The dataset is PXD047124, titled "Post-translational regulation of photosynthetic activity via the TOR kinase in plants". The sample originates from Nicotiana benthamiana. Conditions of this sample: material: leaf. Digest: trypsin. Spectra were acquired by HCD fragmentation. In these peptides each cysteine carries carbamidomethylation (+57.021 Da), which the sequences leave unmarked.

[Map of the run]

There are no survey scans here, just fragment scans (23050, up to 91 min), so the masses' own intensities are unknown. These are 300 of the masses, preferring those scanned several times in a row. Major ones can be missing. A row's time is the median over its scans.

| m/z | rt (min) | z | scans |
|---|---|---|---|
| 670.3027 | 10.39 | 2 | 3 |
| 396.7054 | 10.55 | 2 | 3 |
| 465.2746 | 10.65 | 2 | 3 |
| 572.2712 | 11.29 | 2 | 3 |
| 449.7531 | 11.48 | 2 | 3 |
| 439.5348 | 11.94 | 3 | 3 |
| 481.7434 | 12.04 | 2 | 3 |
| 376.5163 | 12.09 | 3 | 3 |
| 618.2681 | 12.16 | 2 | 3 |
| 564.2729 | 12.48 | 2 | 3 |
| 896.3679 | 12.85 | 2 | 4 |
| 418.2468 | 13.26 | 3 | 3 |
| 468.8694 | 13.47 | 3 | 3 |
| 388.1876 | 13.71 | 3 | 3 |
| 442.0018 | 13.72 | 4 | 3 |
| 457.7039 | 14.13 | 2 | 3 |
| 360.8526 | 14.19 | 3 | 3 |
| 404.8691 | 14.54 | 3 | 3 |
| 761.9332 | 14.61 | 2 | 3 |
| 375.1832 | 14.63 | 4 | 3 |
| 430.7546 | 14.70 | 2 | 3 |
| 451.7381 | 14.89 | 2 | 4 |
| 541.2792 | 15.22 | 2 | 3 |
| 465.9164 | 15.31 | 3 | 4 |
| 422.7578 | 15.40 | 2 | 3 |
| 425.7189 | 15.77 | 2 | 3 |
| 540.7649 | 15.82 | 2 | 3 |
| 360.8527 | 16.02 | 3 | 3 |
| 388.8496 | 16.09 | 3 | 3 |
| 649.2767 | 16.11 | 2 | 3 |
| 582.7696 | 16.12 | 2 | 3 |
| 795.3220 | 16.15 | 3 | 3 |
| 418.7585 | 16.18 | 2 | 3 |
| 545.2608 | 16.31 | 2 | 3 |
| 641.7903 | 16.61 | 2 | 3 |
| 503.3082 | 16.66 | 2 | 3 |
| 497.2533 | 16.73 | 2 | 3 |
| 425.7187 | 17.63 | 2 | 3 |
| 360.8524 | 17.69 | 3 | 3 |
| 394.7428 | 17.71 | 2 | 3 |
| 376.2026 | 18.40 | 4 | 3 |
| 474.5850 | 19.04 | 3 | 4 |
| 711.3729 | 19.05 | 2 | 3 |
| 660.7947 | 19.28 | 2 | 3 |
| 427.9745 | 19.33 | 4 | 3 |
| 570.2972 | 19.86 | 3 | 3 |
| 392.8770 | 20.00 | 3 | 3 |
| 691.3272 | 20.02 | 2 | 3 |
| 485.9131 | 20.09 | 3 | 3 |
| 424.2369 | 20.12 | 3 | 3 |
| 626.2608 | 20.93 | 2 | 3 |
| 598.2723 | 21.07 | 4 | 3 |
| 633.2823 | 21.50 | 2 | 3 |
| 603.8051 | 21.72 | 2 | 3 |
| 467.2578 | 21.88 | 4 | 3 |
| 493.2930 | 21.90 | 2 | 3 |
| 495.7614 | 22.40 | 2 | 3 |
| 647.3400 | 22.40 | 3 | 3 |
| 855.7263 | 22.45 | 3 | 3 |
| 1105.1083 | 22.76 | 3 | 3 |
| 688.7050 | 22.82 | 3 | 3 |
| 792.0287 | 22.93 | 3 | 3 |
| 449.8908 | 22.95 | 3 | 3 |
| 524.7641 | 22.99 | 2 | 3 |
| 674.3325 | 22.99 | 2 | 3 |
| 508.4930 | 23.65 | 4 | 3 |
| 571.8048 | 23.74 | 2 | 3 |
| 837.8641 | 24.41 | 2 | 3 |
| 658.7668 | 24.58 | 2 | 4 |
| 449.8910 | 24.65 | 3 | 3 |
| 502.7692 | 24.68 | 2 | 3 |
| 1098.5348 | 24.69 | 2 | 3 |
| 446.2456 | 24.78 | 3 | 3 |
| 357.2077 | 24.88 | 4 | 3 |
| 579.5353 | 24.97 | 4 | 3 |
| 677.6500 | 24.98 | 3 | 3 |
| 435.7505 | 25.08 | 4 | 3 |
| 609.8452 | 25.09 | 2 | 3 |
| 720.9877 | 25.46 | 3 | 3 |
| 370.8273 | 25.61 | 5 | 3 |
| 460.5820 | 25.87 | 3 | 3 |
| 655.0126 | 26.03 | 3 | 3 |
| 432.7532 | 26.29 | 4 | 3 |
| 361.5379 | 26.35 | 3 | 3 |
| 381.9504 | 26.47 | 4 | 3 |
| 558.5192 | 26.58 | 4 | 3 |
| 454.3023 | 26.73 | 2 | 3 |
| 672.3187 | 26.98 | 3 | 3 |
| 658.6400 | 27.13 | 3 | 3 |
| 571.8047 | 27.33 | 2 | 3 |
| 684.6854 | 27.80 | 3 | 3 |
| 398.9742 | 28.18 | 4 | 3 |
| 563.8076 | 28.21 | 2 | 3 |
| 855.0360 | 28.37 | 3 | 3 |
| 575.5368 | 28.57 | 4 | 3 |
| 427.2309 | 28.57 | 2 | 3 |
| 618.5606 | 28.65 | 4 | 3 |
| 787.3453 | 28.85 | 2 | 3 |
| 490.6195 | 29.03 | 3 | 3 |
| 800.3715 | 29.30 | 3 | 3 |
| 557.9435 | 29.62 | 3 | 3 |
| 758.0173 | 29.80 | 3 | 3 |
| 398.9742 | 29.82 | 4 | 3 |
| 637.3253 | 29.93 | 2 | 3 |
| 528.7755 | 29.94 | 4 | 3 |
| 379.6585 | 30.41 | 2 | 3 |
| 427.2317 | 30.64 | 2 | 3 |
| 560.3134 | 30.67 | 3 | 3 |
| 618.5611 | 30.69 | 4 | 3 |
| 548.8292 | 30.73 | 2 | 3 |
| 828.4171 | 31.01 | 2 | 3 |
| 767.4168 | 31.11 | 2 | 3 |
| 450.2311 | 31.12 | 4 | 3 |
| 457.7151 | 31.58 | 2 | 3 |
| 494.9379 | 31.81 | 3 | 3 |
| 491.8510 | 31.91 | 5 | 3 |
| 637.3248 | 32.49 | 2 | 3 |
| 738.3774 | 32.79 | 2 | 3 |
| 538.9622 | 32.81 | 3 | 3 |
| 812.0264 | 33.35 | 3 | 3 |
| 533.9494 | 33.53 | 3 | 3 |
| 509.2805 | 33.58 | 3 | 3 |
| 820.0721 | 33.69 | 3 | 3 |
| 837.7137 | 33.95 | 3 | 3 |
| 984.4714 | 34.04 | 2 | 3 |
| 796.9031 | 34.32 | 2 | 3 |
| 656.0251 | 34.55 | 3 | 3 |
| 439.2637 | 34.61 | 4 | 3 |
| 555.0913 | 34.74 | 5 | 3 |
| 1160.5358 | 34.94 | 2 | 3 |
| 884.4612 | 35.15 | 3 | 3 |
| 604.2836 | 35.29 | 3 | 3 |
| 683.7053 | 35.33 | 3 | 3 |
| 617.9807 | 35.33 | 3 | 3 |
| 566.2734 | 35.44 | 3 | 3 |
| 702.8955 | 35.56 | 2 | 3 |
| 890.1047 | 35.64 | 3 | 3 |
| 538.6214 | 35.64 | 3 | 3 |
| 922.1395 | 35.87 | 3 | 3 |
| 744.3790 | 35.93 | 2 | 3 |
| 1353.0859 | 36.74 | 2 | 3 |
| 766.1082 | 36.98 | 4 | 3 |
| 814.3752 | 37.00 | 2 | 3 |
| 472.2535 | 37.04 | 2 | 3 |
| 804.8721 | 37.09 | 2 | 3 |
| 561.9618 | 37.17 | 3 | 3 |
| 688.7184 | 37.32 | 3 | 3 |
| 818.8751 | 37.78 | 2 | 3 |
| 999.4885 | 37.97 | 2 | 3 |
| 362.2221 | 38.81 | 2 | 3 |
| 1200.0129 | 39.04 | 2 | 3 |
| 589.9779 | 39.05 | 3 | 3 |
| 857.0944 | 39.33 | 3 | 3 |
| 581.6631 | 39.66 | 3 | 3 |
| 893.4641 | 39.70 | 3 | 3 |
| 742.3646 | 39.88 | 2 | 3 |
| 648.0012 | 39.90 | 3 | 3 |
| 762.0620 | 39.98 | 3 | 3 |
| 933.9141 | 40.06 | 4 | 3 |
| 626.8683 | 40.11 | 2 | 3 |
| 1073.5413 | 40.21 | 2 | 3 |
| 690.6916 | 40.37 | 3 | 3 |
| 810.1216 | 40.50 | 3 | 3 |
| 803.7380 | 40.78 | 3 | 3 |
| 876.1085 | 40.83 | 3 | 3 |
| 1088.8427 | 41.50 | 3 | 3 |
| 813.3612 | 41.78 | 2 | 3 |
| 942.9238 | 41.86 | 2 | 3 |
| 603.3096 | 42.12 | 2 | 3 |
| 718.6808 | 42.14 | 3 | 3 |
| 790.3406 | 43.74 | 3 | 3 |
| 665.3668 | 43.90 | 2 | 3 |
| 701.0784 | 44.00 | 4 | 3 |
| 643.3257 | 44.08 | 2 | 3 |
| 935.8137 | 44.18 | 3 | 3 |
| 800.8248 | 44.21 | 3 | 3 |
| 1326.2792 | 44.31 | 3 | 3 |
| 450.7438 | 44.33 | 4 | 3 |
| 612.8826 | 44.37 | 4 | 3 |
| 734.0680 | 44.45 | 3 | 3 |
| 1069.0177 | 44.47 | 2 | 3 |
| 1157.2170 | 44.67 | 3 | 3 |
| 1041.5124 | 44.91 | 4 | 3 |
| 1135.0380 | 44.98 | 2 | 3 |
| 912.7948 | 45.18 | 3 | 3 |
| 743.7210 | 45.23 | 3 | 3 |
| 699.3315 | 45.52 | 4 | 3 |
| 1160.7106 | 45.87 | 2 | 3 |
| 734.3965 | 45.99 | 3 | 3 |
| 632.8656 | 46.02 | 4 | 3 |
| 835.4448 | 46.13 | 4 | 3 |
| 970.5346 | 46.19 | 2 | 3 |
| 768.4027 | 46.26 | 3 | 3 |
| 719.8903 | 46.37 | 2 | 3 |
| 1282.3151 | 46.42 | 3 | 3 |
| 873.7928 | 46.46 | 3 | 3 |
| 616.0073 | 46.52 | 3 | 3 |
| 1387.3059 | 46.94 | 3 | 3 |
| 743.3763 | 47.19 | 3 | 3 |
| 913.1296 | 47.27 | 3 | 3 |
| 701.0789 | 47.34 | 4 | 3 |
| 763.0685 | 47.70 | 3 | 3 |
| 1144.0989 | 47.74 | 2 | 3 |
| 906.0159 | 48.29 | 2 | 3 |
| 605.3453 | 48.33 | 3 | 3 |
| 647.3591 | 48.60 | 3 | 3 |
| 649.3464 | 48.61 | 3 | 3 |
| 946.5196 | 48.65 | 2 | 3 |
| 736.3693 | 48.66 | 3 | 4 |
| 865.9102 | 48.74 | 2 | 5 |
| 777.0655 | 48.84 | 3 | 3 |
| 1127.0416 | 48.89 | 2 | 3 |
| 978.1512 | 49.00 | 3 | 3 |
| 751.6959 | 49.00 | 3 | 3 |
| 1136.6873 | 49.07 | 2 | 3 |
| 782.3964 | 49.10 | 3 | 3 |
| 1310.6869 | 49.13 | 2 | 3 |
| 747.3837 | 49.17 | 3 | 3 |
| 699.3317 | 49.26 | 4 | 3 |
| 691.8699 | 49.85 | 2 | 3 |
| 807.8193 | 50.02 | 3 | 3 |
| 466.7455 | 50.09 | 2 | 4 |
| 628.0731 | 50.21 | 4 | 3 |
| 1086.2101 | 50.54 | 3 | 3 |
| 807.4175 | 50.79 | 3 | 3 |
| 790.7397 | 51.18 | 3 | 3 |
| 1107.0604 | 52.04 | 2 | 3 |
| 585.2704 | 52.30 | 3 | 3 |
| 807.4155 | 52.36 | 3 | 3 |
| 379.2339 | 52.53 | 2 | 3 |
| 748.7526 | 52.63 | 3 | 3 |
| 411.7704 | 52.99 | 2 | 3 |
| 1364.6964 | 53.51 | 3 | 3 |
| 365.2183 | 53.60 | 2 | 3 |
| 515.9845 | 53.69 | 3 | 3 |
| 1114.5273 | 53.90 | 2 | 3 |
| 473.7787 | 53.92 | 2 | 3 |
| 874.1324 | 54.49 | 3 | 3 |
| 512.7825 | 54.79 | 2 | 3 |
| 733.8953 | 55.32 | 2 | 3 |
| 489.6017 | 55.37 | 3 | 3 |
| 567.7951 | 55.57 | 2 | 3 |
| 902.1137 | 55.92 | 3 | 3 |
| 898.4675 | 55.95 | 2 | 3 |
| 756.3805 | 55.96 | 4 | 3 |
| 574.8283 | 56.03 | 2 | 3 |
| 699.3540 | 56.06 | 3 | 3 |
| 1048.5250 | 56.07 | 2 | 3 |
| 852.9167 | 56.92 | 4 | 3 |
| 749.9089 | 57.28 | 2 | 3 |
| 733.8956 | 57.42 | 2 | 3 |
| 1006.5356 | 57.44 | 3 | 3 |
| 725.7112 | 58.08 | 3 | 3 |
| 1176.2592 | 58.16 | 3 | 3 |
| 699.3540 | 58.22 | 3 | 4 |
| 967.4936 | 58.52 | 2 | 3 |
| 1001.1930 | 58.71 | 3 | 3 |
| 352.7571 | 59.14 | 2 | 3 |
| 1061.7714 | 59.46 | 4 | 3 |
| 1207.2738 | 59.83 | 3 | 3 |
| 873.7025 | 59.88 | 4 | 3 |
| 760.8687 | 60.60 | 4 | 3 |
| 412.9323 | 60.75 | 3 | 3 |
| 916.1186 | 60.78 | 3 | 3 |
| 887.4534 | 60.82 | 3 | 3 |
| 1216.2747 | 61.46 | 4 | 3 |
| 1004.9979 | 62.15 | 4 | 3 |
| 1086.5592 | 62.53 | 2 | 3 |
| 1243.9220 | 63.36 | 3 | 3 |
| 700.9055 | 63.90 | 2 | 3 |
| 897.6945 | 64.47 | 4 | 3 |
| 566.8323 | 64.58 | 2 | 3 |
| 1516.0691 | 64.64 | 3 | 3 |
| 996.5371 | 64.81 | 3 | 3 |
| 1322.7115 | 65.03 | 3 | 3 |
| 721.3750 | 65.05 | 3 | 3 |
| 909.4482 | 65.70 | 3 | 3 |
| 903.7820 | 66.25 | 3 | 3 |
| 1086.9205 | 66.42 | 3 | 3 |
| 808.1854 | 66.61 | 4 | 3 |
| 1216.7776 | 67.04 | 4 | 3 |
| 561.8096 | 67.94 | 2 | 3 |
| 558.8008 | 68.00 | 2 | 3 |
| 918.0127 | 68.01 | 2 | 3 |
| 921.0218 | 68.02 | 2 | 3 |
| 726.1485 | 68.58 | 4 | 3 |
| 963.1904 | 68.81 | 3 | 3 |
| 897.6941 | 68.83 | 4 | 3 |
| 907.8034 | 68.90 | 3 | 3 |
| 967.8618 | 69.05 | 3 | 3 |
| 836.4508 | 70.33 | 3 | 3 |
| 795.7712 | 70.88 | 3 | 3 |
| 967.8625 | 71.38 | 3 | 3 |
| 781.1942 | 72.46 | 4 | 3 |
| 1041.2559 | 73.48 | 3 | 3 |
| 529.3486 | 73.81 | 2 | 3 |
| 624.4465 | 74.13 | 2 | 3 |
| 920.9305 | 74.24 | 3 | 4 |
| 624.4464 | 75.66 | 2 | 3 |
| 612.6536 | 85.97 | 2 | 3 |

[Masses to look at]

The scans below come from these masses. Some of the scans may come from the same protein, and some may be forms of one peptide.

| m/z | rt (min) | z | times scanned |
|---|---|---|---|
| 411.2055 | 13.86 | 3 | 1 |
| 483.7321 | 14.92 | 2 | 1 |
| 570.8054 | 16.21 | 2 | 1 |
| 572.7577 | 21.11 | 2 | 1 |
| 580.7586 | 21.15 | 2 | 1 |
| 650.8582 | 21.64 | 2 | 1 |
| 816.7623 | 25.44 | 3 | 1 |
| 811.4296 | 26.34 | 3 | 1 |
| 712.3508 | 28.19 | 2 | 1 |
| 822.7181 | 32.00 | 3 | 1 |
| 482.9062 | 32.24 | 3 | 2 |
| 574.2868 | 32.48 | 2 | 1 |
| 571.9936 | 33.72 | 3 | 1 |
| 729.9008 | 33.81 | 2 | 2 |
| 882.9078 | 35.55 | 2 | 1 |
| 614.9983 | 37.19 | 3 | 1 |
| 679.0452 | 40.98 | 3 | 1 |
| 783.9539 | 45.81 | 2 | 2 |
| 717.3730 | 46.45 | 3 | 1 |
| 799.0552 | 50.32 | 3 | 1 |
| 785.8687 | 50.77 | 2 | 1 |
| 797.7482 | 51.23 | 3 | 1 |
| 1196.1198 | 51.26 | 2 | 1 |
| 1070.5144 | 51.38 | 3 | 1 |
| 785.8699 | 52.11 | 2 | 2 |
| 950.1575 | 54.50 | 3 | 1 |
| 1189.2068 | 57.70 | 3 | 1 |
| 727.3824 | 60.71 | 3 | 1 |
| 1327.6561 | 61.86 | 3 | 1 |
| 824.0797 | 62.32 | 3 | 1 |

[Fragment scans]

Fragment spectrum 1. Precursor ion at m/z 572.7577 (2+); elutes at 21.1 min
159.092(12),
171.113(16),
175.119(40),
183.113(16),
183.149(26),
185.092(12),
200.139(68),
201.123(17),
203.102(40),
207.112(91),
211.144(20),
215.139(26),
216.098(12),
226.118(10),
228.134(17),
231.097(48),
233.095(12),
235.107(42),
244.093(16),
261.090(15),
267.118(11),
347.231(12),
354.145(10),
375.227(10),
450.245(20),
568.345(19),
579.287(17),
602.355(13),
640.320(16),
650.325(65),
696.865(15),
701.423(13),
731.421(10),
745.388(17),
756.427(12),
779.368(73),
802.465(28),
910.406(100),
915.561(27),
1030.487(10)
Possible identities:
1) AYMEAEFQR, probability 0.99
From: V-type proton ATPase subunit G 1 (VATG1, O82702, Nicotiana tabacum) (or a close relative)
Annotation:
ion	m/z
y1	175.119
a2	207.112
int. ME-CO	233.095
b2	235.107
int. ME	261.090
y3	450.245
y4	579.287
y5	650.325
y6	779.368
y7	910.406

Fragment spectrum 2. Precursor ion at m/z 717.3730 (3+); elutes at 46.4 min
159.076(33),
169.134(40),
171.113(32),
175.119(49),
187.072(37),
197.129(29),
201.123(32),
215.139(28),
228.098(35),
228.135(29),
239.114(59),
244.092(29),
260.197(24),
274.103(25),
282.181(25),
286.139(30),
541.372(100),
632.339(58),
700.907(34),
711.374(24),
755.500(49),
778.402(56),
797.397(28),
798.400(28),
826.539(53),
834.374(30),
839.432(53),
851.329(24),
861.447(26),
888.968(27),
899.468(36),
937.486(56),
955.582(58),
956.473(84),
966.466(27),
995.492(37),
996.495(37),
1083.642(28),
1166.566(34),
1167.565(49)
Possible identities:
1) DAGYETMTVVQEATLPAILK, probability 0.90
From: ATP-dependent RNA helicase (LOC104209998, A0A1U7V4C9, Nicotiana sylvestris)
Annotation:
ion	m/z
a2	159.076
b2	187.072
b3	244.092
y2	260.197
int. LPA	282.181
y5	541.372
prec-H2O+++	711.374
y7	755.500
y8	826.539
b8-H2O	851.329
y9	955.582
y10	1083.642

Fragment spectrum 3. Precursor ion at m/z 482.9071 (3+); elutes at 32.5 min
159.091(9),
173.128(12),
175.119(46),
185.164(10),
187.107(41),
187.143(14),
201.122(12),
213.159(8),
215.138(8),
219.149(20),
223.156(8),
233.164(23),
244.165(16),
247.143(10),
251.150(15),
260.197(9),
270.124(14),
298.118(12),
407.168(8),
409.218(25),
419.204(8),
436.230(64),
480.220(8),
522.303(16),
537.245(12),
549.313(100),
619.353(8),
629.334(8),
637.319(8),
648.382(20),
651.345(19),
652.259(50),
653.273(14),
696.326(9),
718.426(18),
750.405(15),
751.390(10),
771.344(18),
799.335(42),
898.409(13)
Possible identities:
1) HLNDGDFVLFNR, probability 0.99
From: DNA-directed RNA polymerase subunit (LOC104226138, A0A1U7WNT2, Nicotiana sylvestris)
Annotation:
ion	m/z
y1	175.119
int. VL-CO	185.164
int. VL	213.159
int. FV-CO	219.149
a2	223.156
int. FV	247.143
b2	251.150
y3-NH3	419.204
y3	436.230
b4	480.220
b5	537.245
y4	549.313
y5	648.382
a7	771.344
b7	799.335
b8	898.409

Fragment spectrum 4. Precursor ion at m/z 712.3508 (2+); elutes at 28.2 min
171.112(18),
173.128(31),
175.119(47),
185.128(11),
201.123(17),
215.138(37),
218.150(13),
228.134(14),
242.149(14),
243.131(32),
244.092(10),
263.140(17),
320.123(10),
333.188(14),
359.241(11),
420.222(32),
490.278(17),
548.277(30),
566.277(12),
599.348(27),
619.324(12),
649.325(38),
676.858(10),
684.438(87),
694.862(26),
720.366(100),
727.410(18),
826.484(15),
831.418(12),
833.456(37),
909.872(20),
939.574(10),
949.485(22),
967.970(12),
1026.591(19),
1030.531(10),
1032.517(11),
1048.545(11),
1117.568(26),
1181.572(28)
Possible identities:
1) IESNM[Oxidation]LTEMALR, probability 0.99
From: DNA-directed RNA polymerase subunit (LOC104226138, A0A1U7WNT2, Nicotiana sylvestris)
Annotation:
ion	m/z
y1	175.119
a2	215.138
b2	243.131
y3	359.241
y4	490.278
y5	619.324
y6	720.366
y7	833.456
y9-CH4SO	1030.531
y10-CH4SO	1117.568
y10	1181.572

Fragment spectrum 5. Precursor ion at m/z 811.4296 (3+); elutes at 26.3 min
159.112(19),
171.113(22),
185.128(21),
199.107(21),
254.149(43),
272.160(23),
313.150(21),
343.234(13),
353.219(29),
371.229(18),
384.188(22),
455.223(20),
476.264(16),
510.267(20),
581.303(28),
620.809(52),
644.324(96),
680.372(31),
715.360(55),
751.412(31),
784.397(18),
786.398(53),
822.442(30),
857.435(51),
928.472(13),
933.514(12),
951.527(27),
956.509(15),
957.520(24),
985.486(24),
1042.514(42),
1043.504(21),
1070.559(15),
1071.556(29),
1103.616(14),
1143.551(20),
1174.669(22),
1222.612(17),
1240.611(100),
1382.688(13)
Possible identities:
1) LASVPAGGGAVAVAAPTGGAAAAPAAEEK, probability 0.85
2) LASVPAGGGAVAVAAPTGGAAAAAPAEEK, probability 0.15
From: 60S acidic ribosomal protein P2A-like (LOC107771057, A0A1S3Y0Y1, Nicotiana tabacum)
Annotation (top candidate):
ion	m/z
int. AV	171.113
b2	185.128
int. PT	199.107
b3-H2O	254.149
b3	272.160
int. PTGG	313.150
a4	343.234
b4-H2O	353.219
b4	371.229
int. PTGGA	384.188
int. PTGGAA	455.223
y14++	620.809
y6	644.324
y7	715.360
y8	786.398
y9	857.435
y10	928.472
b12-H2O	933.514
b12	951.527
y11	985.486
y12	1042.514
b14-H2O	1103.616
y14-H2O	1222.612
y14	1240.611
y16	1382.688

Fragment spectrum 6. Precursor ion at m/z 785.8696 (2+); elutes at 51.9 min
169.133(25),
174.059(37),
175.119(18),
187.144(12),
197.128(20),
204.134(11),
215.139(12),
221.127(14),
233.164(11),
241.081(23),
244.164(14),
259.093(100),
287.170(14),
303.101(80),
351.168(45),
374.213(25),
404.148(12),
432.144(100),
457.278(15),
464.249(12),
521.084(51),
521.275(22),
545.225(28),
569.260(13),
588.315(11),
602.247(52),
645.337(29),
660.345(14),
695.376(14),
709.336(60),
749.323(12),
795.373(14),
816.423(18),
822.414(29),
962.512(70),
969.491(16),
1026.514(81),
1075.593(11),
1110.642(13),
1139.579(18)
Possible identities:
1) [Acetyl]-MEEIGFLGMGIM[Oxidation]GK, probability 0.99
From: a variant or close relative of Glyoxylate/succinic semialdehyde reductase 1 (LOC104217511, A0A1U7VVX0, Nicotiana sylvestris)
Annotation:
ion	m/z
b1	174.059
y2	204.134
int. EE-H2O	241.081
int. EE	259.093
y3-CH4SO	287.170
b2	303.101
y3	351.168
a3	404.148
b3	432.144
y5-CH4SO	457.278
y4	464.249
y5	521.275
b4	545.225
y6-CH4SO	588.315
b5	602.247
y7-CH4SO	645.337
y7	709.336
b6	749.323
y8	822.414
y10-CH4SO	962.512
y9	969.491
y10	1026.514
y11-CH4SO	1075.593
y11	1139.579

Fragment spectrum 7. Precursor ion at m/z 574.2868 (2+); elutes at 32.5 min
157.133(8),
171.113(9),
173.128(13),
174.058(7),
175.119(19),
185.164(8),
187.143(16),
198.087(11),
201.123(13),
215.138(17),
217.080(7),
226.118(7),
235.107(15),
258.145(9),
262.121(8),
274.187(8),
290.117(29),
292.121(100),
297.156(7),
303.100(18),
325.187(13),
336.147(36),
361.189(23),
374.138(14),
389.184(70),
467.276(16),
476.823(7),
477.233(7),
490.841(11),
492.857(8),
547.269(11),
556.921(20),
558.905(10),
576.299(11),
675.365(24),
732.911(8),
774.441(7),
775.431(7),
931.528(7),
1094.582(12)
Possible identities:
1) [Acetyl]-MEAVVVDAGSK, probability 0.90
From: Actin-related protein 7 (LOC104232416, A0A1U7XBT3, Nicotiana sylvestris)
Annotation:
ion	m/z
b1	174.058
b2	303.100
b3	374.138
y5	477.233
y6	576.299
y7	675.365
y8	774.441

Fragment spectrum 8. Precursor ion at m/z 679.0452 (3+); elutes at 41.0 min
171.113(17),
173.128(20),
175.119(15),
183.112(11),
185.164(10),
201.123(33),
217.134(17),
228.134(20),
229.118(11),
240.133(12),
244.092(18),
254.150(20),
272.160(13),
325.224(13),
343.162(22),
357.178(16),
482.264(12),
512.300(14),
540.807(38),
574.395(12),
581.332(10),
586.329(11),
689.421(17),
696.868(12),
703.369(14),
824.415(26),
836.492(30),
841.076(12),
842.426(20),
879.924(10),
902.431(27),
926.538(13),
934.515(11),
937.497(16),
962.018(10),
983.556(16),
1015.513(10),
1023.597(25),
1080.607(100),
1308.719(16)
Possible identities:
1) LGTVEVQDLPFFDTVKVK, probability 0.50
2) IGTVEVQDLPFFDTVKVK, probability 0.50
From: Glycine cleavage system P protein (LOC107783010, A0A1S3Z4R3, Nicotiana tabacum)
Annotation (top candidate):
ion	m/z
b2	171.113
int. TV-CO	173.128
int. TV-H2O	183.112
int. TV	201.123
int. VQ	228.134
int. VE	229.118
int. QD	244.092
b3-H2O	254.150
b3	272.160
int. VQD	343.162
int. EVQ	357.178
b5-H2O	482.264
y9++	540.807
y5	574.395
b6-H2O	581.332
y6	689.421
b8-H2O	824.415
y7	836.492
b8	842.426
b9-H2O	937.497
y8	983.556
y9	1080.607
y11	1308.719

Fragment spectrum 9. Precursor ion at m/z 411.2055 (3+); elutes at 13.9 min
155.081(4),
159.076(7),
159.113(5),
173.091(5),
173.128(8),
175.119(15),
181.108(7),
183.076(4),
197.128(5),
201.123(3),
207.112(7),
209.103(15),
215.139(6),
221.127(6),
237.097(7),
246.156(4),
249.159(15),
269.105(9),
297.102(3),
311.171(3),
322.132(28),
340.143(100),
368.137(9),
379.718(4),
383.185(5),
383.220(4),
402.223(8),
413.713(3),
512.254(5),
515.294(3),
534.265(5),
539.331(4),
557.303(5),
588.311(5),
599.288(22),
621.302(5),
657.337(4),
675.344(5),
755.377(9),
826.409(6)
Possible identities:
1) YIEAGVSEHAR, probability 0.99
From: H(+)-exporting diphosphatase (NbPPA1.1, A0A238MN04, Nicotiana benthamiana)
Annotation:
ion	m/z
y1	175.119
y2	246.156
a2	249.159
y3	383.220
y8++	413.713
y4	512.254
b5	534.265
y5	599.288
y7	755.377
y8	826.409

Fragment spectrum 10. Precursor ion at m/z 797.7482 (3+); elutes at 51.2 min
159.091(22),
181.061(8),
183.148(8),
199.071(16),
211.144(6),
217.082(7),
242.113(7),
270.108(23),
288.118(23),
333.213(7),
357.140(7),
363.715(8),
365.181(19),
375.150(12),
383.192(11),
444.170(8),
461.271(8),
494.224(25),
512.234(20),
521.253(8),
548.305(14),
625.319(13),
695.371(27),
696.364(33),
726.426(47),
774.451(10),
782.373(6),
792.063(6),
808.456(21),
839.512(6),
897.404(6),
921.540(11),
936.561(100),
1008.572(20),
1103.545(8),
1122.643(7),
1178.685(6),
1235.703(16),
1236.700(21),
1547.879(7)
Possible identities:
1) [Gln->pyro-Glu]-QLGTEIAVTGDNSWPLPVNIQR, probability 0.90
From: DNA-directed RNA polymerase subunit (LOC104226138, A0A1U7WNT2, Nicotiana sylvestris)
Annotation:
ion	m/z
W immonium	159.091
int. PL-CO	183.148
int. PL	211.144
int. GTE-H2O	270.108
int. GTE	288.118
y6++	363.715
b4-H2O	365.181
b4	383.192
b5-H2O	494.224
b5	512.234
b6	625.319
b7	696.364
y6	726.426
prec-NH3+++	792.063
y7	839.512
y8	936.561
y9	1122.643

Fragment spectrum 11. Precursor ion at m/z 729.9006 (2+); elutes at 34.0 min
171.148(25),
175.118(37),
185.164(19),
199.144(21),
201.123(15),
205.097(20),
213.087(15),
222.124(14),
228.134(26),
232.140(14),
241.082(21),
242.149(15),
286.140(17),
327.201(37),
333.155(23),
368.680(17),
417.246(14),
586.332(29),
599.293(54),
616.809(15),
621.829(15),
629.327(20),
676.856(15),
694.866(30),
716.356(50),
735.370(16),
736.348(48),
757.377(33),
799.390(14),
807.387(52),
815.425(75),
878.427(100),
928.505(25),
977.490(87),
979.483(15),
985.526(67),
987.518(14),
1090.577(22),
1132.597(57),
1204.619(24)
Possible identities:
1) VVQFGIVSPDEIR, probability 0.99
From: DNA-directed RNA polymerase subunit (LOC104226138, A0A1U7WNT2, Nicotiana sylvestris)
Annotation:
ion	m/z
a2	171.148
y1	175.118
b2	199.144
b3	327.201
y3	417.246
y11-H2O++	621.829
y5	629.327
y6	716.356
y7	815.425
y8	928.505
y9	985.526
y10	1132.597
Another precursor seems to contribute: FGQEEETYNIVAAHGYFGR/3 at m/z 730.01, with b2 205.097, y2 232.140, b3 333.155, y5 599.293, y6 736.348, y7 807.387, y8 878.427, y9 977.490, y10 1090.577, y11 1204.619

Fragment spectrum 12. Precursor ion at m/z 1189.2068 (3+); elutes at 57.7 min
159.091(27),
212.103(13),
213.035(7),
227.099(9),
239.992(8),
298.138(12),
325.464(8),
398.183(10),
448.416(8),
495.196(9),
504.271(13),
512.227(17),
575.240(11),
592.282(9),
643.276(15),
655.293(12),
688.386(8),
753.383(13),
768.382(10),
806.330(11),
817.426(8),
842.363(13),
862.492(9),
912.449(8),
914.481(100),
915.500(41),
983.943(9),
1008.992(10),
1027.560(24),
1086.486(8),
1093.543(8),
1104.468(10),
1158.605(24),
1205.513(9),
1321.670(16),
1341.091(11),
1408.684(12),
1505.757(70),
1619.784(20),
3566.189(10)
Possible identities:
1) STFDDLYAYEIDDPNWNPSYMLPEAIEDLK picked at isotope +1, probability 0.90
From: DNA-directed RNA polymerase subunit (LOC104226138, A0A1U7WNT2, Nicotiana sylvestris)
Annotation:
ion	m/z
W immonium	159.091
int. PN	212.103
int. PEA	298.138
int. PNW	398.183
y4	504.271
int. PNWN	512.227
int. PSYML	592.282
int. PEAIED	655.293
y6	688.386
y13++	753.383
y7	817.426
b7	842.363
y8	914.481
y17++	1008.992
y9	1027.560
y10	1158.605
b10	1205.513
y11	1321.670
y12	1408.684
y13	1505.757
y14	1619.784

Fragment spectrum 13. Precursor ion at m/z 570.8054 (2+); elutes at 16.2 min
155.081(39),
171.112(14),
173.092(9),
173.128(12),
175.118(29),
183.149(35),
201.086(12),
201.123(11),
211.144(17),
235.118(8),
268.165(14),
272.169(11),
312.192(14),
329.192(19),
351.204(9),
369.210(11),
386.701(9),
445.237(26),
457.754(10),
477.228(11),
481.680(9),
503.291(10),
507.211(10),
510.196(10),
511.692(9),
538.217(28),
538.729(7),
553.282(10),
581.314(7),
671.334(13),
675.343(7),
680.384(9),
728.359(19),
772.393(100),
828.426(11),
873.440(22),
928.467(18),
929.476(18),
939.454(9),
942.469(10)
Possible identities:
1) GPITPGDTQVR, probability 0.99
From: DNA-directed RNA polymerase subunit (LOC104226138, A0A1U7WNT2, Nicotiana sylvestris)
Annotation:
ion	m/z
b2	155.081
y1	175.118
b3	268.165
int. PIT	312.192
b4-H2O	351.204
b4	369.210
y7++	386.701
y4	503.291
y6	675.343
y7	772.393
y8	873.440

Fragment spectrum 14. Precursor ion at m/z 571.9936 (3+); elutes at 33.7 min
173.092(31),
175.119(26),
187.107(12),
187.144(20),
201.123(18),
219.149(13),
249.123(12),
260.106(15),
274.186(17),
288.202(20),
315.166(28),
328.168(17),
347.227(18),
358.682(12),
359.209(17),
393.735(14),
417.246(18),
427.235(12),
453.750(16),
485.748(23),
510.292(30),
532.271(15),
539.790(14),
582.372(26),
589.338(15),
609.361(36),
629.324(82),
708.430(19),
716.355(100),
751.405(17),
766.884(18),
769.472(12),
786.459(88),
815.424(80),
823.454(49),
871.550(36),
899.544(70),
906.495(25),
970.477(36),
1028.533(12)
Compared with scan 11, the neutral mass is about 255.17 Da heavier. Shared peaks include scan 11's y1, y3, y5, y6 and y7. Moved by the same mass: that scan's b3 to 582.372 (b5 here).
Possible identities:
1) VRVVQFGIVSPDEIR, probability 0.99
From: DNA-directed RNA polymerase subunit (LOC104226138, A0A1U7WNT2, Nicotiana sylvestris)
Annotation:
ion	m/z
y1	175.119
int. VS	187.107
b4-NH3++	219.149
y2	288.202
y5++	315.166
y6++	358.682
b7++	393.735
y3	417.246
y4	532.271
b5	582.372
y5	629.324
y6	716.355
b7	786.459
y7	815.424
a8	871.550
b8	899.544

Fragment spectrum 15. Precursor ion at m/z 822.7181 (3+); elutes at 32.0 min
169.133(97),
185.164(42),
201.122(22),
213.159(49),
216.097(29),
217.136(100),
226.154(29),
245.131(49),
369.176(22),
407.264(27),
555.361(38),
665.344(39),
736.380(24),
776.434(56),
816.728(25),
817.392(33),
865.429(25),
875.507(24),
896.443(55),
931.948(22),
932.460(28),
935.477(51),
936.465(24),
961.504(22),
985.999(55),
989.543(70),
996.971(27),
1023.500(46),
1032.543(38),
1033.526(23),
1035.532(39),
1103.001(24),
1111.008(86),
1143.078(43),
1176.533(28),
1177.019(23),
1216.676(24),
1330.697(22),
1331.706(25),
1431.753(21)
Possible identities:
1) IMNDEAPKGELDESAEDDVFLK picked at isotope +1, probability 0.90
From: DNA-directed RNA polymerase subunit (LOC104226138, A0A1U7WNT2, Nicotiana sylvestris)
Annotation:
ion	m/z
a2	217.136
b2	245.131
y3	407.264
y6	736.380
y7	865.429
y16++	896.443
y17++	931.948
y8	936.465
y9	1023.500
y20++	1111.008
y21++	1176.533

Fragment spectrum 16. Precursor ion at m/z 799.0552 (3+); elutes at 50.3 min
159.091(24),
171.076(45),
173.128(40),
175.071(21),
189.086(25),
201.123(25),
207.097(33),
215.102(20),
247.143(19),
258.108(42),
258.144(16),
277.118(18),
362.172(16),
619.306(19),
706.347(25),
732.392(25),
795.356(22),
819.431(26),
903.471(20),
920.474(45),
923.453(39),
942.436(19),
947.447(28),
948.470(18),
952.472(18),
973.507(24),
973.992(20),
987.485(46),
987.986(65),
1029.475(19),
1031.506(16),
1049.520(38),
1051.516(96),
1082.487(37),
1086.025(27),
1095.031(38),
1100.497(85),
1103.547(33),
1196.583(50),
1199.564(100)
Possible identities:
1) SLGLGDHDFSAVFETIRGAQSST, probability 0.99
From: Glyoxylate/succinic semialdehyde reductase 1 (LOC104217511, A0A1U7VVX0, Nicotiana sylvestris)
Annotation:
ion	m/z
a2	173.128
int. SS	175.071
y2-H2O	189.086
b2	201.123
y2	207.097
int. VF	247.143
b3	258.144
int. FE	277.118
y7	706.347
b8	795.356
y8	819.431
y9	920.474
b17++	923.453
b9	942.436
b19++	987.485
b19++ iso1	987.986
y10-H2O	1031.506
y10	1049.520
b20++	1051.516
b11-H2O	1082.487
b21-H2O++	1086.025
b21++	1095.031
b11	1100.497
y11	1196.583
b12	1199.564

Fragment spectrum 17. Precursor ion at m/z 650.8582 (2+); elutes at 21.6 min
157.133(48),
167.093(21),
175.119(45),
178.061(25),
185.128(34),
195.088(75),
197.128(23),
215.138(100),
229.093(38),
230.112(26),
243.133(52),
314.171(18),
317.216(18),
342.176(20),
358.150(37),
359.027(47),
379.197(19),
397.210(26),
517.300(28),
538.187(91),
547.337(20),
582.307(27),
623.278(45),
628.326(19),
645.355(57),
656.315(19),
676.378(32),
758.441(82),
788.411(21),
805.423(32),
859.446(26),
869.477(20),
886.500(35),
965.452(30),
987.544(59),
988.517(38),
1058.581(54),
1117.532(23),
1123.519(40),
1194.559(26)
Possible identities:
1) ELATQIQAEAVK, probability 0.99
From: ATP-dependent RNA helicase-like protein DB10 (P46942, Nicotiana sylvestris)
Annotation:
ion	m/z
a2	215.138
b2	243.133
b3	314.171
y3	317.216
b4-H2O	397.210
y5	517.300
y6-NH3	628.326
y6	645.355
y7	758.441
y8-NH3	869.477
y8	886.500
y9	987.544
y10	1058.581
Another precursor seems to contribute: GHYLNATAGTCEEMIKR/3 at m/z 650.98, with y1 175.119, b2 195.088, b3 358.150, y4 547.337, b6 656.315, y5 676.378, y6 805.423, y7 965.452, y9 1123.519, y10 1194.559

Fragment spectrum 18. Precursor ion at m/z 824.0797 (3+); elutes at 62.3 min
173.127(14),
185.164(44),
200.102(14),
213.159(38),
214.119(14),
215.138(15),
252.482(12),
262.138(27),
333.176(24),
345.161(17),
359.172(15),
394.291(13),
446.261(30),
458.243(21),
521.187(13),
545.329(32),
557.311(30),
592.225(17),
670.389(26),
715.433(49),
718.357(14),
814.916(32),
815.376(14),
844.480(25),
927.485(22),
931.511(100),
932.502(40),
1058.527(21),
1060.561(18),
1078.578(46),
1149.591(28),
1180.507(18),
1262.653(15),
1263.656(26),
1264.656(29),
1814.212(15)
Possible identities:
1) LVVNMIMGSMMNAFSEGIVLADK, probability 0.99
From: a variant or close relative of Glyoxylate/succinic semialdehyde reductase 1 (LOC104217511, A0A1U7VVX0, Nicotiana sylvestris)
Annotation:
ion	m/z
a2	185.164
b2	213.159
int. VN	214.119
y2	262.138
y3	333.176
int. VNM	345.161
int. NMI	359.172
y4	446.261
int. VNMI	458.243
y5	545.329
b5	557.311
b6	670.389
y7	715.433
y8	844.480
b9-H2O	927.485
y9	931.511
b10-H2O	1058.527
y10-H2O	1060.561
y10	1078.578
y12	1263.656
y12 iso1	1264.656

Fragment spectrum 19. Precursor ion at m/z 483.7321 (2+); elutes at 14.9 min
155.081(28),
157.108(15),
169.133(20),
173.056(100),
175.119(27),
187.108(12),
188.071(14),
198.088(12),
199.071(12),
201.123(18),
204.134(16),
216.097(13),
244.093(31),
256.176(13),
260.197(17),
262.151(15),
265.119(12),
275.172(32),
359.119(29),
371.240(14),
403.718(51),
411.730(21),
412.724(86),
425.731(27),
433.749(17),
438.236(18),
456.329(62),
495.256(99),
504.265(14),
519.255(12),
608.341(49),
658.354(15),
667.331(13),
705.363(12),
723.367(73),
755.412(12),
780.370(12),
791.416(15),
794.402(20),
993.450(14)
Possible identities:
1) DGADIGYGAK, probability 0.99
From: Nucleolar and coiled-body phosphoprotein 1 (LOC104210131, A0A1U7V4T4, Nicotiana sylvestris)
Annotation:
ion	m/z
b2	173.056
y2-NH3	201.123
a3	216.097
b3	244.093
y3	275.172
b4	359.119
y4	438.236
y5	495.256
y6	608.341
y7-H2O	705.363
y7	723.367
y8	794.402

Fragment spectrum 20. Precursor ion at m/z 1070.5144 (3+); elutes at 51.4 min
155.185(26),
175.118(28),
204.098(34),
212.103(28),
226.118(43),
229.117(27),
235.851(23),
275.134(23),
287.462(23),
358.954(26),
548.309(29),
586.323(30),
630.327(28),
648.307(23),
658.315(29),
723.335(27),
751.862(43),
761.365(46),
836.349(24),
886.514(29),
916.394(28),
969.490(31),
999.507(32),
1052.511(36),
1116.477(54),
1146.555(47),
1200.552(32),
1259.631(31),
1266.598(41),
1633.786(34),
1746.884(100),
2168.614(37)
Possible identities:
1) VDNVYGDRNLICTLLPVSQM[Oxidation]VEEEAAANA picked at isotope +2, probability 0.80
2) something unlisted, probability 0.20
From: Glycine cleavage system P protein (LOC107783010, A0A1S3Z4R3, Nicotiana tabacum), if the peptide is right
Annotation:
ion	m/z
y2	204.098
y3	275.134
b11++	630.327
b6	648.307
b13-H2O++	751.862
b10	1146.555
b11	1259.631
b14	1633.786
b15	1746.884

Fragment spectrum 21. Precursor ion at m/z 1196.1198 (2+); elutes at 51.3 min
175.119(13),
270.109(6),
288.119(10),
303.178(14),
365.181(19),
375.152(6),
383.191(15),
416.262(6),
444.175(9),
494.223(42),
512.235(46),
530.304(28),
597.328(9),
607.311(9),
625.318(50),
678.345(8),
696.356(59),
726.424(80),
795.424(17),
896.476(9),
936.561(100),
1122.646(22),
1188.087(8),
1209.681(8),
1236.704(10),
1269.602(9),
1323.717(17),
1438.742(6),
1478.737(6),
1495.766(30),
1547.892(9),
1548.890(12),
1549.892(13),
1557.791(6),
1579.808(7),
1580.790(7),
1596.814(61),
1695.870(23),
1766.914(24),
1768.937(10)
The same neutral mass as scan 10, at another charge and at about the same time. Recurring here: that scan's b4, b5, b6, b7, y6, y8 and y9.
Possible identities:
1) [Gln->pyro-Glu]-QLGTEIAVTGDNSWPLPVNIQR, probability 0.99
From: DNA-directed RNA polymerase subunit (LOC104226138, A0A1U7WNT2, Nicotiana sylvestris)
Annotation:
ion	m/z
y1	175.119
int. GTE-H2O	270.109
int. GTE	288.119
y2	303.178
b4-H2O	365.181
b4	383.191
y3	416.262
b5-H2O	494.223
b5	512.235
y4	530.304
a6	597.328
b6-H2O	607.311
b6	625.318
b7-H2O	678.345
b7	696.356
y6	726.424
b8	795.424
b9	896.476
y8	936.561
y9	1122.646
y10	1209.681
b13	1269.602
y11	1323.717
y12	1438.742
y13-NH3	1478.737
y13	1495.766
y14	1596.814
y15	1695.870
y16	1766.914

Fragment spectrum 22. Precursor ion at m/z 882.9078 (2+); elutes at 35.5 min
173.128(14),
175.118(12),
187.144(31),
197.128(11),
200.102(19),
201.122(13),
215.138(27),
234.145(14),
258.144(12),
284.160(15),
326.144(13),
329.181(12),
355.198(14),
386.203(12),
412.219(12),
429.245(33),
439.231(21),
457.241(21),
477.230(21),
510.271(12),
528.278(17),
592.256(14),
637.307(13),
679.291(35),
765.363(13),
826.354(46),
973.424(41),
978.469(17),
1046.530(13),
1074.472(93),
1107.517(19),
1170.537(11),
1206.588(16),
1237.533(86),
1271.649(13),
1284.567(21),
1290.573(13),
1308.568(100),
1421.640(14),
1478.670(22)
Possible identities:
1) AGASGLAYTFFSDQDSK, probability 0.99
From: ATP-dependent RNA helicase-like protein DB10 (P46942, Nicotiana sylvestris)
Annotation:
ion	m/z
b3	200.102
y2	234.145
int. SGL	258.144
b5-H2O	326.144
int. ASGL	329.181
a6	429.245
b6-H2O	439.231
b6	457.241
y4	477.230
b7-H2O	510.271
b7	528.278
y5	592.256
y6	679.291
y7	826.354
y8	973.424
y9	1074.472
y10	1237.533
y11-H2O	1290.573
y11	1308.568
y12	1421.640
y13	1478.670

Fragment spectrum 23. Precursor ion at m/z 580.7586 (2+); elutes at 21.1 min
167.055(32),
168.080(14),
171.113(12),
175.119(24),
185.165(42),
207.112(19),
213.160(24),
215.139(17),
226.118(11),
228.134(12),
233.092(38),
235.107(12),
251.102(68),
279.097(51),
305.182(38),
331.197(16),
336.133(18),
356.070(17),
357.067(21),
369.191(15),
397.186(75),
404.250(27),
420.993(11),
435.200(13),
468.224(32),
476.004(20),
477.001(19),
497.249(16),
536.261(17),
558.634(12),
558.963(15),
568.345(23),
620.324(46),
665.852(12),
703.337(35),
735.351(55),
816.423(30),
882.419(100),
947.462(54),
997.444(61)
Possible identities:
1) YDFDSEVGTK, probability 0.99
From: Small ribosomal subunit protein bS1c (LOC104248747, A0A1U7YJQ4, Nicotiana sylvestris)
Annotation:
ion	m/z
a2	251.102
b2	279.097
y3	305.182
y4	404.250
y6	620.324
y7	735.351
y8	882.419
y9	997.444

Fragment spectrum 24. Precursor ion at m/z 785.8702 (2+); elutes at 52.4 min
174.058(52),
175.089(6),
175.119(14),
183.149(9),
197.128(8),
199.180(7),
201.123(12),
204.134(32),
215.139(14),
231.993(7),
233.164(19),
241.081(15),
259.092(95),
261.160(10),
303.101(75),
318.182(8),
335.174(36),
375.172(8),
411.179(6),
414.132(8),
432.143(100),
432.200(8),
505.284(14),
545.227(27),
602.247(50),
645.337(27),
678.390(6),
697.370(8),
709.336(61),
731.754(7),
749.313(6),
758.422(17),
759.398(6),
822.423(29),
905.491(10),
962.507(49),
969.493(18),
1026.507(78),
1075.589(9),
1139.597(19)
The same precursor as scan 6. A modification may sit on another residue here, which would move the fragments between the two sites. The peaks in common include that scan's b5, b6, y2, y7, y8, y9, y10 and y11.
Possible identities:
1) [Acetyl]-MEEIGFLGM[Oxidation]GIMGK, probability 0.99
From: a variant or close relative of Glyoxylate/succinic semialdehyde reductase 1 (LOC104217511, A0A1U7VVX0, Nicotiana sylvestris)
Annotation:
ion	m/z
b1	174.058
y2	204.134
int. FL-CO	233.164
int. EE-H2O	241.081
int. EE	259.092
int. FL	261.160
b2	303.101
int. IGF	318.182
y3	335.174
int. LGM[Oxidation]G	375.172
b3-H2O	414.132
b3	432.143
y5	505.284
b4	545.227
b5	602.247
y7-CH4SO	645.337
y7	709.336
b6	749.313
y8-CH4SO	758.422
y8	822.423
y9-CH4SO	905.491
y10-CH4SO	962.507
y9	969.493
y10	1026.507
y11-CH4SO	1075.589
y11	1139.597

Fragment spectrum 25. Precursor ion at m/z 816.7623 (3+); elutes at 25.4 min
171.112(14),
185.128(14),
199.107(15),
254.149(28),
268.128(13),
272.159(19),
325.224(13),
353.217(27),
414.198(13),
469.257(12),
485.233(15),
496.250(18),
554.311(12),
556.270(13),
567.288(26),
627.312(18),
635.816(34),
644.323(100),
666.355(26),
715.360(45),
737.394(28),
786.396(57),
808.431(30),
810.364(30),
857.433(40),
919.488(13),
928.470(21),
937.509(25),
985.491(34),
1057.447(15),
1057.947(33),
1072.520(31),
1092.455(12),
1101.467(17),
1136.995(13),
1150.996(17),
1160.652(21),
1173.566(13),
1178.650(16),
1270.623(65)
Possible identities:
1) LASVPAGGGAVAVAAP[Oxidation]TGGAAAAPAAEEK, probability 0.20
2) LASVP[Oxidation]AGGGAVAVAAPTGGAAAAPAAEEK, probability 0.15
3) something unlisted, probability 0.65
From: 60S acidic ribosomal protein P2A-like (LOC107771057, A0A1S3Y0Y1, Nicotiana tabacum), if the peptide is right
Annotation (top candidate):
ion	m/z
b2	185.128
b3-H2O	254.149
b3	272.159
b4-H2O	353.217
y6	644.323
y7	715.360
y8	786.396
y9	857.433
y10	928.470
y11	985.491

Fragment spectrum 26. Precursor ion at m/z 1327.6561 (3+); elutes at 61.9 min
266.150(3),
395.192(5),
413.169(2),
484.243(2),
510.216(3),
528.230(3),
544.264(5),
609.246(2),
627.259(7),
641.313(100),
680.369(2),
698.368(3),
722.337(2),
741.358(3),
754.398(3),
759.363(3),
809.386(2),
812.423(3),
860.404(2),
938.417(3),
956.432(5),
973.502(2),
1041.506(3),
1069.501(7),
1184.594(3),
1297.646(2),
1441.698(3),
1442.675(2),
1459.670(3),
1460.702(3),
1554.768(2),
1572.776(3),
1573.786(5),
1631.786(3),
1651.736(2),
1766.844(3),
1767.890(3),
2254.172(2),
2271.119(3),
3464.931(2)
Possible identities:
1) FQPESGLTLN[Deamidated]SDGILGPLTSELPEDGLDLSEIPPAEDL picked at isotope +1, probability 0.55
2) FQPESGLTLNSDGILGPLTSELPEDGLDLSEIPPAEDL picked at isotope +2, probability 0.05
3) something unlisted, probability 0.40
From: Small ribosomal subunit protein bS1c (LOC104248747, A0A1U7YJQ4, Nicotiana sylvestris), if the peptide is right
Annotation (top candidate):
ion	m/z
int. PPA	266.150
int. PPAE	395.192
int. PAED	413.169
int. PESGL	484.243
int. PPAED	510.216
y5	544.264
int. PEDGLD	627.259
y6	641.313
b7-H2O	741.358
y7	754.398
b7	759.363
b8	860.404
b9	973.502
b14-H2O	1442.675
b14	1460.702
b15	1573.786
b22	2271.119

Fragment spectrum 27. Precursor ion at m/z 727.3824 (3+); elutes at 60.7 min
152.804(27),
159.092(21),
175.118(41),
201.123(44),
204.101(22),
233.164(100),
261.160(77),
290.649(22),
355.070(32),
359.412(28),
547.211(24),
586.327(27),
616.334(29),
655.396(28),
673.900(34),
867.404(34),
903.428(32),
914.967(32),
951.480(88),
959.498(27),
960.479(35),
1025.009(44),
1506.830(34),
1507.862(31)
Possible identities: no confident match

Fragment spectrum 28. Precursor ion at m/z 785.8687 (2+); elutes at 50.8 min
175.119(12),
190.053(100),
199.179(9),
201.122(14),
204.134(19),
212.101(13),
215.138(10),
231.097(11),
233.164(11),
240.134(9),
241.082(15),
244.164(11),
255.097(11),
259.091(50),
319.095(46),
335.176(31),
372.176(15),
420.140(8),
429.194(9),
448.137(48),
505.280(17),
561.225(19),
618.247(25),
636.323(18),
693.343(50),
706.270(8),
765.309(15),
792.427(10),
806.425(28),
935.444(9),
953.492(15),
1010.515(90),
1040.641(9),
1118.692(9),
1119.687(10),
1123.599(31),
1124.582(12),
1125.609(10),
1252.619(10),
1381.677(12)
Same precursor as scan 24, but 2 min earlier. A modification may sit on another residue here, which would move the fragments between the two sites. The peaks in common include scan 24's y2, y3 and y5.
Possible identities:
1) [Acetyl]-M[Oxidation]EEIGFLGMGIMGK, probability 0.99
From: a variant or close relative of Glyoxylate/succinic semialdehyde reductase 1 (LOC104217511, A0A1U7VVX0, Nicotiana sylvestris)
Annotation:
ion	m/z
b1	190.053
y2	204.134
int. EE-CO	231.097
int. EE-H2O	241.082
b2-CH4SO	255.097
int. EE	259.091
b2	319.095
y3	335.176
int. EEI	372.176
a3	420.140
int. EEIG	429.194
b3	448.137
y5	505.280
b4	561.225
b5	618.247
y6	636.323
y7	693.343
b6	765.309
y8	806.425
y9	953.492
y10	1010.515
y11	1123.599
y13	1381.677

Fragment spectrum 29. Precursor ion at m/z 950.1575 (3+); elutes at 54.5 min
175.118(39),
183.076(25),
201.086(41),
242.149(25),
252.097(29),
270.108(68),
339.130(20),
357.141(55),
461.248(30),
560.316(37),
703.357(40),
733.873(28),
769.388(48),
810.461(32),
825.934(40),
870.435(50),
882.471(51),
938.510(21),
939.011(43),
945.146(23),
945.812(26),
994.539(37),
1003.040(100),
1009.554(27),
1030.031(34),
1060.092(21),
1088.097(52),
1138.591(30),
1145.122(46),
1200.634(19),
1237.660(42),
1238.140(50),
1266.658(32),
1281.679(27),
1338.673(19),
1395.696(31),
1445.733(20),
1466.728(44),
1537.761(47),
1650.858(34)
Possible identities:
1) [Acetyl]-ASSSGQNGIQLLLAAEQEAQHIVNTAR, probability 0.99
From: a variant or close relative of V-type proton ATPase subunit G 1 (VATG1, O82702, Nicotiana tabacum)
Annotation:
ion	m/z
y1	175.118
b2-H2O	183.076
b2	201.086
int. IQ	242.149
b3-H2O	270.108
b4-H2O	357.141
y4	461.248
y5	560.316
y13++	733.873
y14++	769.388
y7	810.461
y15++	825.934
y16++	882.471
y8	938.510
y17++	939.011
y18-NH3++	994.539
y18++	1003.040
y9	1009.554
y20++	1088.097
y10	1138.591
y21++	1145.122
y22-NH3++	1200.634
y23++	1237.660
y11	1266.658
y12	1395.696
y13	1466.728
y14	1537.761
y15	1650.858

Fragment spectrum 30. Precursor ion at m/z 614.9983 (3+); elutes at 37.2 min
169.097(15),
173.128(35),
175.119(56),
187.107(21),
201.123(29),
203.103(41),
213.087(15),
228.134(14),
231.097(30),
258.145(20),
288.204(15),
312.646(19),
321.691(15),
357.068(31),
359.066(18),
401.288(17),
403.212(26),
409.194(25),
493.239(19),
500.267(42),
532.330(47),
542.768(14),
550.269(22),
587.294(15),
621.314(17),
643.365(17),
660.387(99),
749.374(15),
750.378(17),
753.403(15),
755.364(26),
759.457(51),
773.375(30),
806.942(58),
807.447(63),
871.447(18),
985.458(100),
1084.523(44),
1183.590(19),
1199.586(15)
Possible identities:
1) TEAERVSPDVVQMLLR, probability 0.99
From: V-type proton ATPase subunit G 1 (VATG1, O82702, Nicotiana tabacum)
Annotation:
ion	m/z
int. VS-H2O	169.097
y1	175.119
int. VS	187.107
a2	203.103
b2-H2O	213.087
int. VQ	228.134
b2	231.097
y2	288.204
y3	401.288
b9++	493.239
y4	532.330
b10++	542.768
y5-NH3	643.365
y5	660.387
b7-H2O	755.364
y6	759.457
b7	773.375
y14++	806.942
y14++ iso1	807.447
b9	985.458
b10	1084.523
b11	1183.590

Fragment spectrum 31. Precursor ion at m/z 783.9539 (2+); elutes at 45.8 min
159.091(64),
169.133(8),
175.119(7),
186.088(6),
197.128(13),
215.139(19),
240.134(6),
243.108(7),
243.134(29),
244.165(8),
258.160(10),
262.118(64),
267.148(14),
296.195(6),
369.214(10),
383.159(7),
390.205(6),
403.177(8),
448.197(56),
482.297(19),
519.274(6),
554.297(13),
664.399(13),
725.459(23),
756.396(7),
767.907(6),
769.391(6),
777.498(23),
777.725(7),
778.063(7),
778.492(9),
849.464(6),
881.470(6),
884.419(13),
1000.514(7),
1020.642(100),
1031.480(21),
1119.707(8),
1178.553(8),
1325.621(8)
Possible identities:
1) FNWVPVVPLSALPK, probability 0.90
From: Uncharacterized protein LOC104218509 (LOC104218509, A0A1U7VGW7, Nicotiana sylvestris)
Annotation:
ion	m/z
W immonium	159.091
int. VP-CO	169.133
int. VP	197.128
y2	244.165
b2	262.118
int. VPV	296.195
int. PLSA	369.214
b3	448.197
int. PLSAL	482.297
y7	725.459
y10	1020.642
y11	1119.707

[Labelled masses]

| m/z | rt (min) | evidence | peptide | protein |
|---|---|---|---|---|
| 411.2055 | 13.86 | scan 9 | YIEAGVSEHAR | NbPPA1.1 |
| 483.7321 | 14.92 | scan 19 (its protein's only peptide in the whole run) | DGADIGYGAK | Nucleolar and coiled-body phosphoprotein 1 (A0A1U7V4T4) (rests on one peptide) |
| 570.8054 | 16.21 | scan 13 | GPITPGDTQVR | DNA-directed RNA polymerase subunit (A0A1U7WNT2) |
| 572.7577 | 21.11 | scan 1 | AYMEAEFQR | VATG1 (or a close relative) |
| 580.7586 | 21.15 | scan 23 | YDFDSEVGTK | Small ribosomal subunit protein bS1c (A0A1U7YJQ4) |
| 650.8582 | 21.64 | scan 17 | ELATQIQAEAVK | ATP-dependent RNA helicase-like protein DB10 (P46942) |
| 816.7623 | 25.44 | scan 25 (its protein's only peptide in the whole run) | LASVPAGGGAVAVAAP[Oxidation]TGGAAAAPAAEEK (only a guess) | 60S acidic ribosomal protein P2A-like (A0A1S3Y0Y1), if the peptide is right (rests on one peptide) |
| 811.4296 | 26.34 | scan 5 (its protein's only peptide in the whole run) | LASVPAGGGAVAVAAPTGGAAAAPAAEEK | 60S acidic ribosomal protein P2A-like (A0A1S3Y0Y1) (rests on one peptide) |
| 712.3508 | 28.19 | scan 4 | IESNM[Oxidation]LTEMALR | DNA-directed RNA polymerase subunit (A0A1U7WNT2) |
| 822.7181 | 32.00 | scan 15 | IMNDEAPKGELDESAEDDVFLK picked at isotope +1 | DNA-directed RNA polymerase subunit (A0A1U7WNT2) |
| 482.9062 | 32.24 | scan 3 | HLNDGDFVLFNR | DNA-directed RNA polymerase subunit (A0A1U7WNT2) |
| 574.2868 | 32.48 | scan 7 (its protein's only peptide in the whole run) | [Acetyl]-MEAVVVDAGSK | Actin-related protein 7 (A0A1U7XBT3) (rests on one peptide) |
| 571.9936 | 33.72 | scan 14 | VRVVQFGIVSPDEIR | DNA-directed RNA polymerase subunit (A0A1U7WNT2) |
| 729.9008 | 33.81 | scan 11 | VVQFGIVSPDEIR | DNA-directed RNA polymerase subunit (A0A1U7WNT2) |
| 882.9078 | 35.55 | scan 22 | AGASGLAYTFFSDQDSK | ATP-dependent RNA helicase-like protein DB10 (P46942) |
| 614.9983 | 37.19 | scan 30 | TEAERVSPDVVQMLLR | VATG1 |
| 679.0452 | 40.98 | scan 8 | LGTVEVQDLPFFDTVKVK (I or L uncertain) | Glycine cleavage system P protein (A0A1S3Z4R3) |
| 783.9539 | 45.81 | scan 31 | FNWVPVVPLSALPK | Uncharacterized protein LOC104218509 (A0A1U7VGW7) |
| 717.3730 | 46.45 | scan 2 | DAGYETMTVVQEATLPAILK | ATP-dependent RNA helicase (A0A1U7V4C9) |
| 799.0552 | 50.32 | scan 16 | SLGLGDHDFSAVFETIRGAQSST | Glyoxylate/succinic semialdehyde reductase 1 (A0A1U7VVX0) |
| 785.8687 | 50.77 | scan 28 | [Acetyl]-M[Oxidation]EEIGFLGMGIMGK | a variant or close relative of Glyoxylate/succinic semialdehyde reductase 1 (A0A1U7VVX0) |
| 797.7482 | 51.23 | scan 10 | [Gln->pyro-Glu]-QLGTEIAVTGDNSWPLPVNIQR | DNA-directed RNA polymerase subunit (A0A1U7WNT2) |
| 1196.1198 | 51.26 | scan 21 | [Gln->pyro-Glu]-QLGTEIAVTGDNSWPLPVNIQR | DNA-directed RNA polymerase subunit (A0A1U7WNT2) |
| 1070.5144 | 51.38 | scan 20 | VDNVYGDRNLICTLLPVSQM[Oxidation]VEEEAAANA picked at isotope +2 (uncertain) | Glycine cleavage system P protein (A0A1S3Z4R3), if the peptide is right |
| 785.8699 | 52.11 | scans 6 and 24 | [Acetyl]-MEEIGFLGMGIM[Oxidation]GK | a variant or close relative of Glyoxylate/succinic semialdehyde reductase 1 (A0A1U7VVX0) |
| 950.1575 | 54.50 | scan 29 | [Acetyl]-ASSSGQNGIQLLLAAEQEAQHIVNTAR | a variant or close relative of VATG1 |
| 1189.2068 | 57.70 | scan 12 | STFDDLYAYEIDDPNWNPSYMLPEAIEDLK picked at isotope +1 | DNA-directed RNA polymerase subunit (A0A1U7WNT2) |
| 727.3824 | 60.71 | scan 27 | unknown | - |
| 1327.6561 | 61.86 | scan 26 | FQPESGLTLN[Deamidated]SDGILGPLTSELPEDGLDLSEIPPAEDL picked at isotope +1 (uncertain) | Small ribosomal subunit protein bS1c (A0A1U7YJQ4), if the peptide is right |
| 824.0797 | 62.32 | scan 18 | LVVNMIMGSMMNAFSEGIVLADK | a variant or close relative of Glyoxylate/succinic semialdehyde reductase 1 (A0A1U7VVX0) |

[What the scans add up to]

- Scans 1, 29 and 30: 3 peptides of V-type proton ATPase subunit G 1 (VATG1, O82702, Nicotiana tabacum) or of its close relatives.
- Scans 3, 4, 10, 11, 12, 13, 14, 15 and 21: 8 peptides of DNA-directed RNA polymerase subunit (LOC104226138, A0A1U7WNT2, Nicotiana sylvestris). These scans cover residues 15-29, 448-459, 614-624, 909-938, 960-981, 1259-1280 and 1282-1293 of its 1846 residues.
- Scans 6, 16, 18, 24 and 28: 3 peptides of Glyoxylate/succinic semialdehyde reductase 1 (LOC104217511, A0A1U7VVX0, Nicotiana sylvestris) or of its close relatives.
- Scans 17 and 22: 2 peptides of ATP-dependent RNA helicase-like protein DB10 (P46942, Nicotiana sylvestris). These scans cover residues 228-239 and 483-499 of its 607 residues.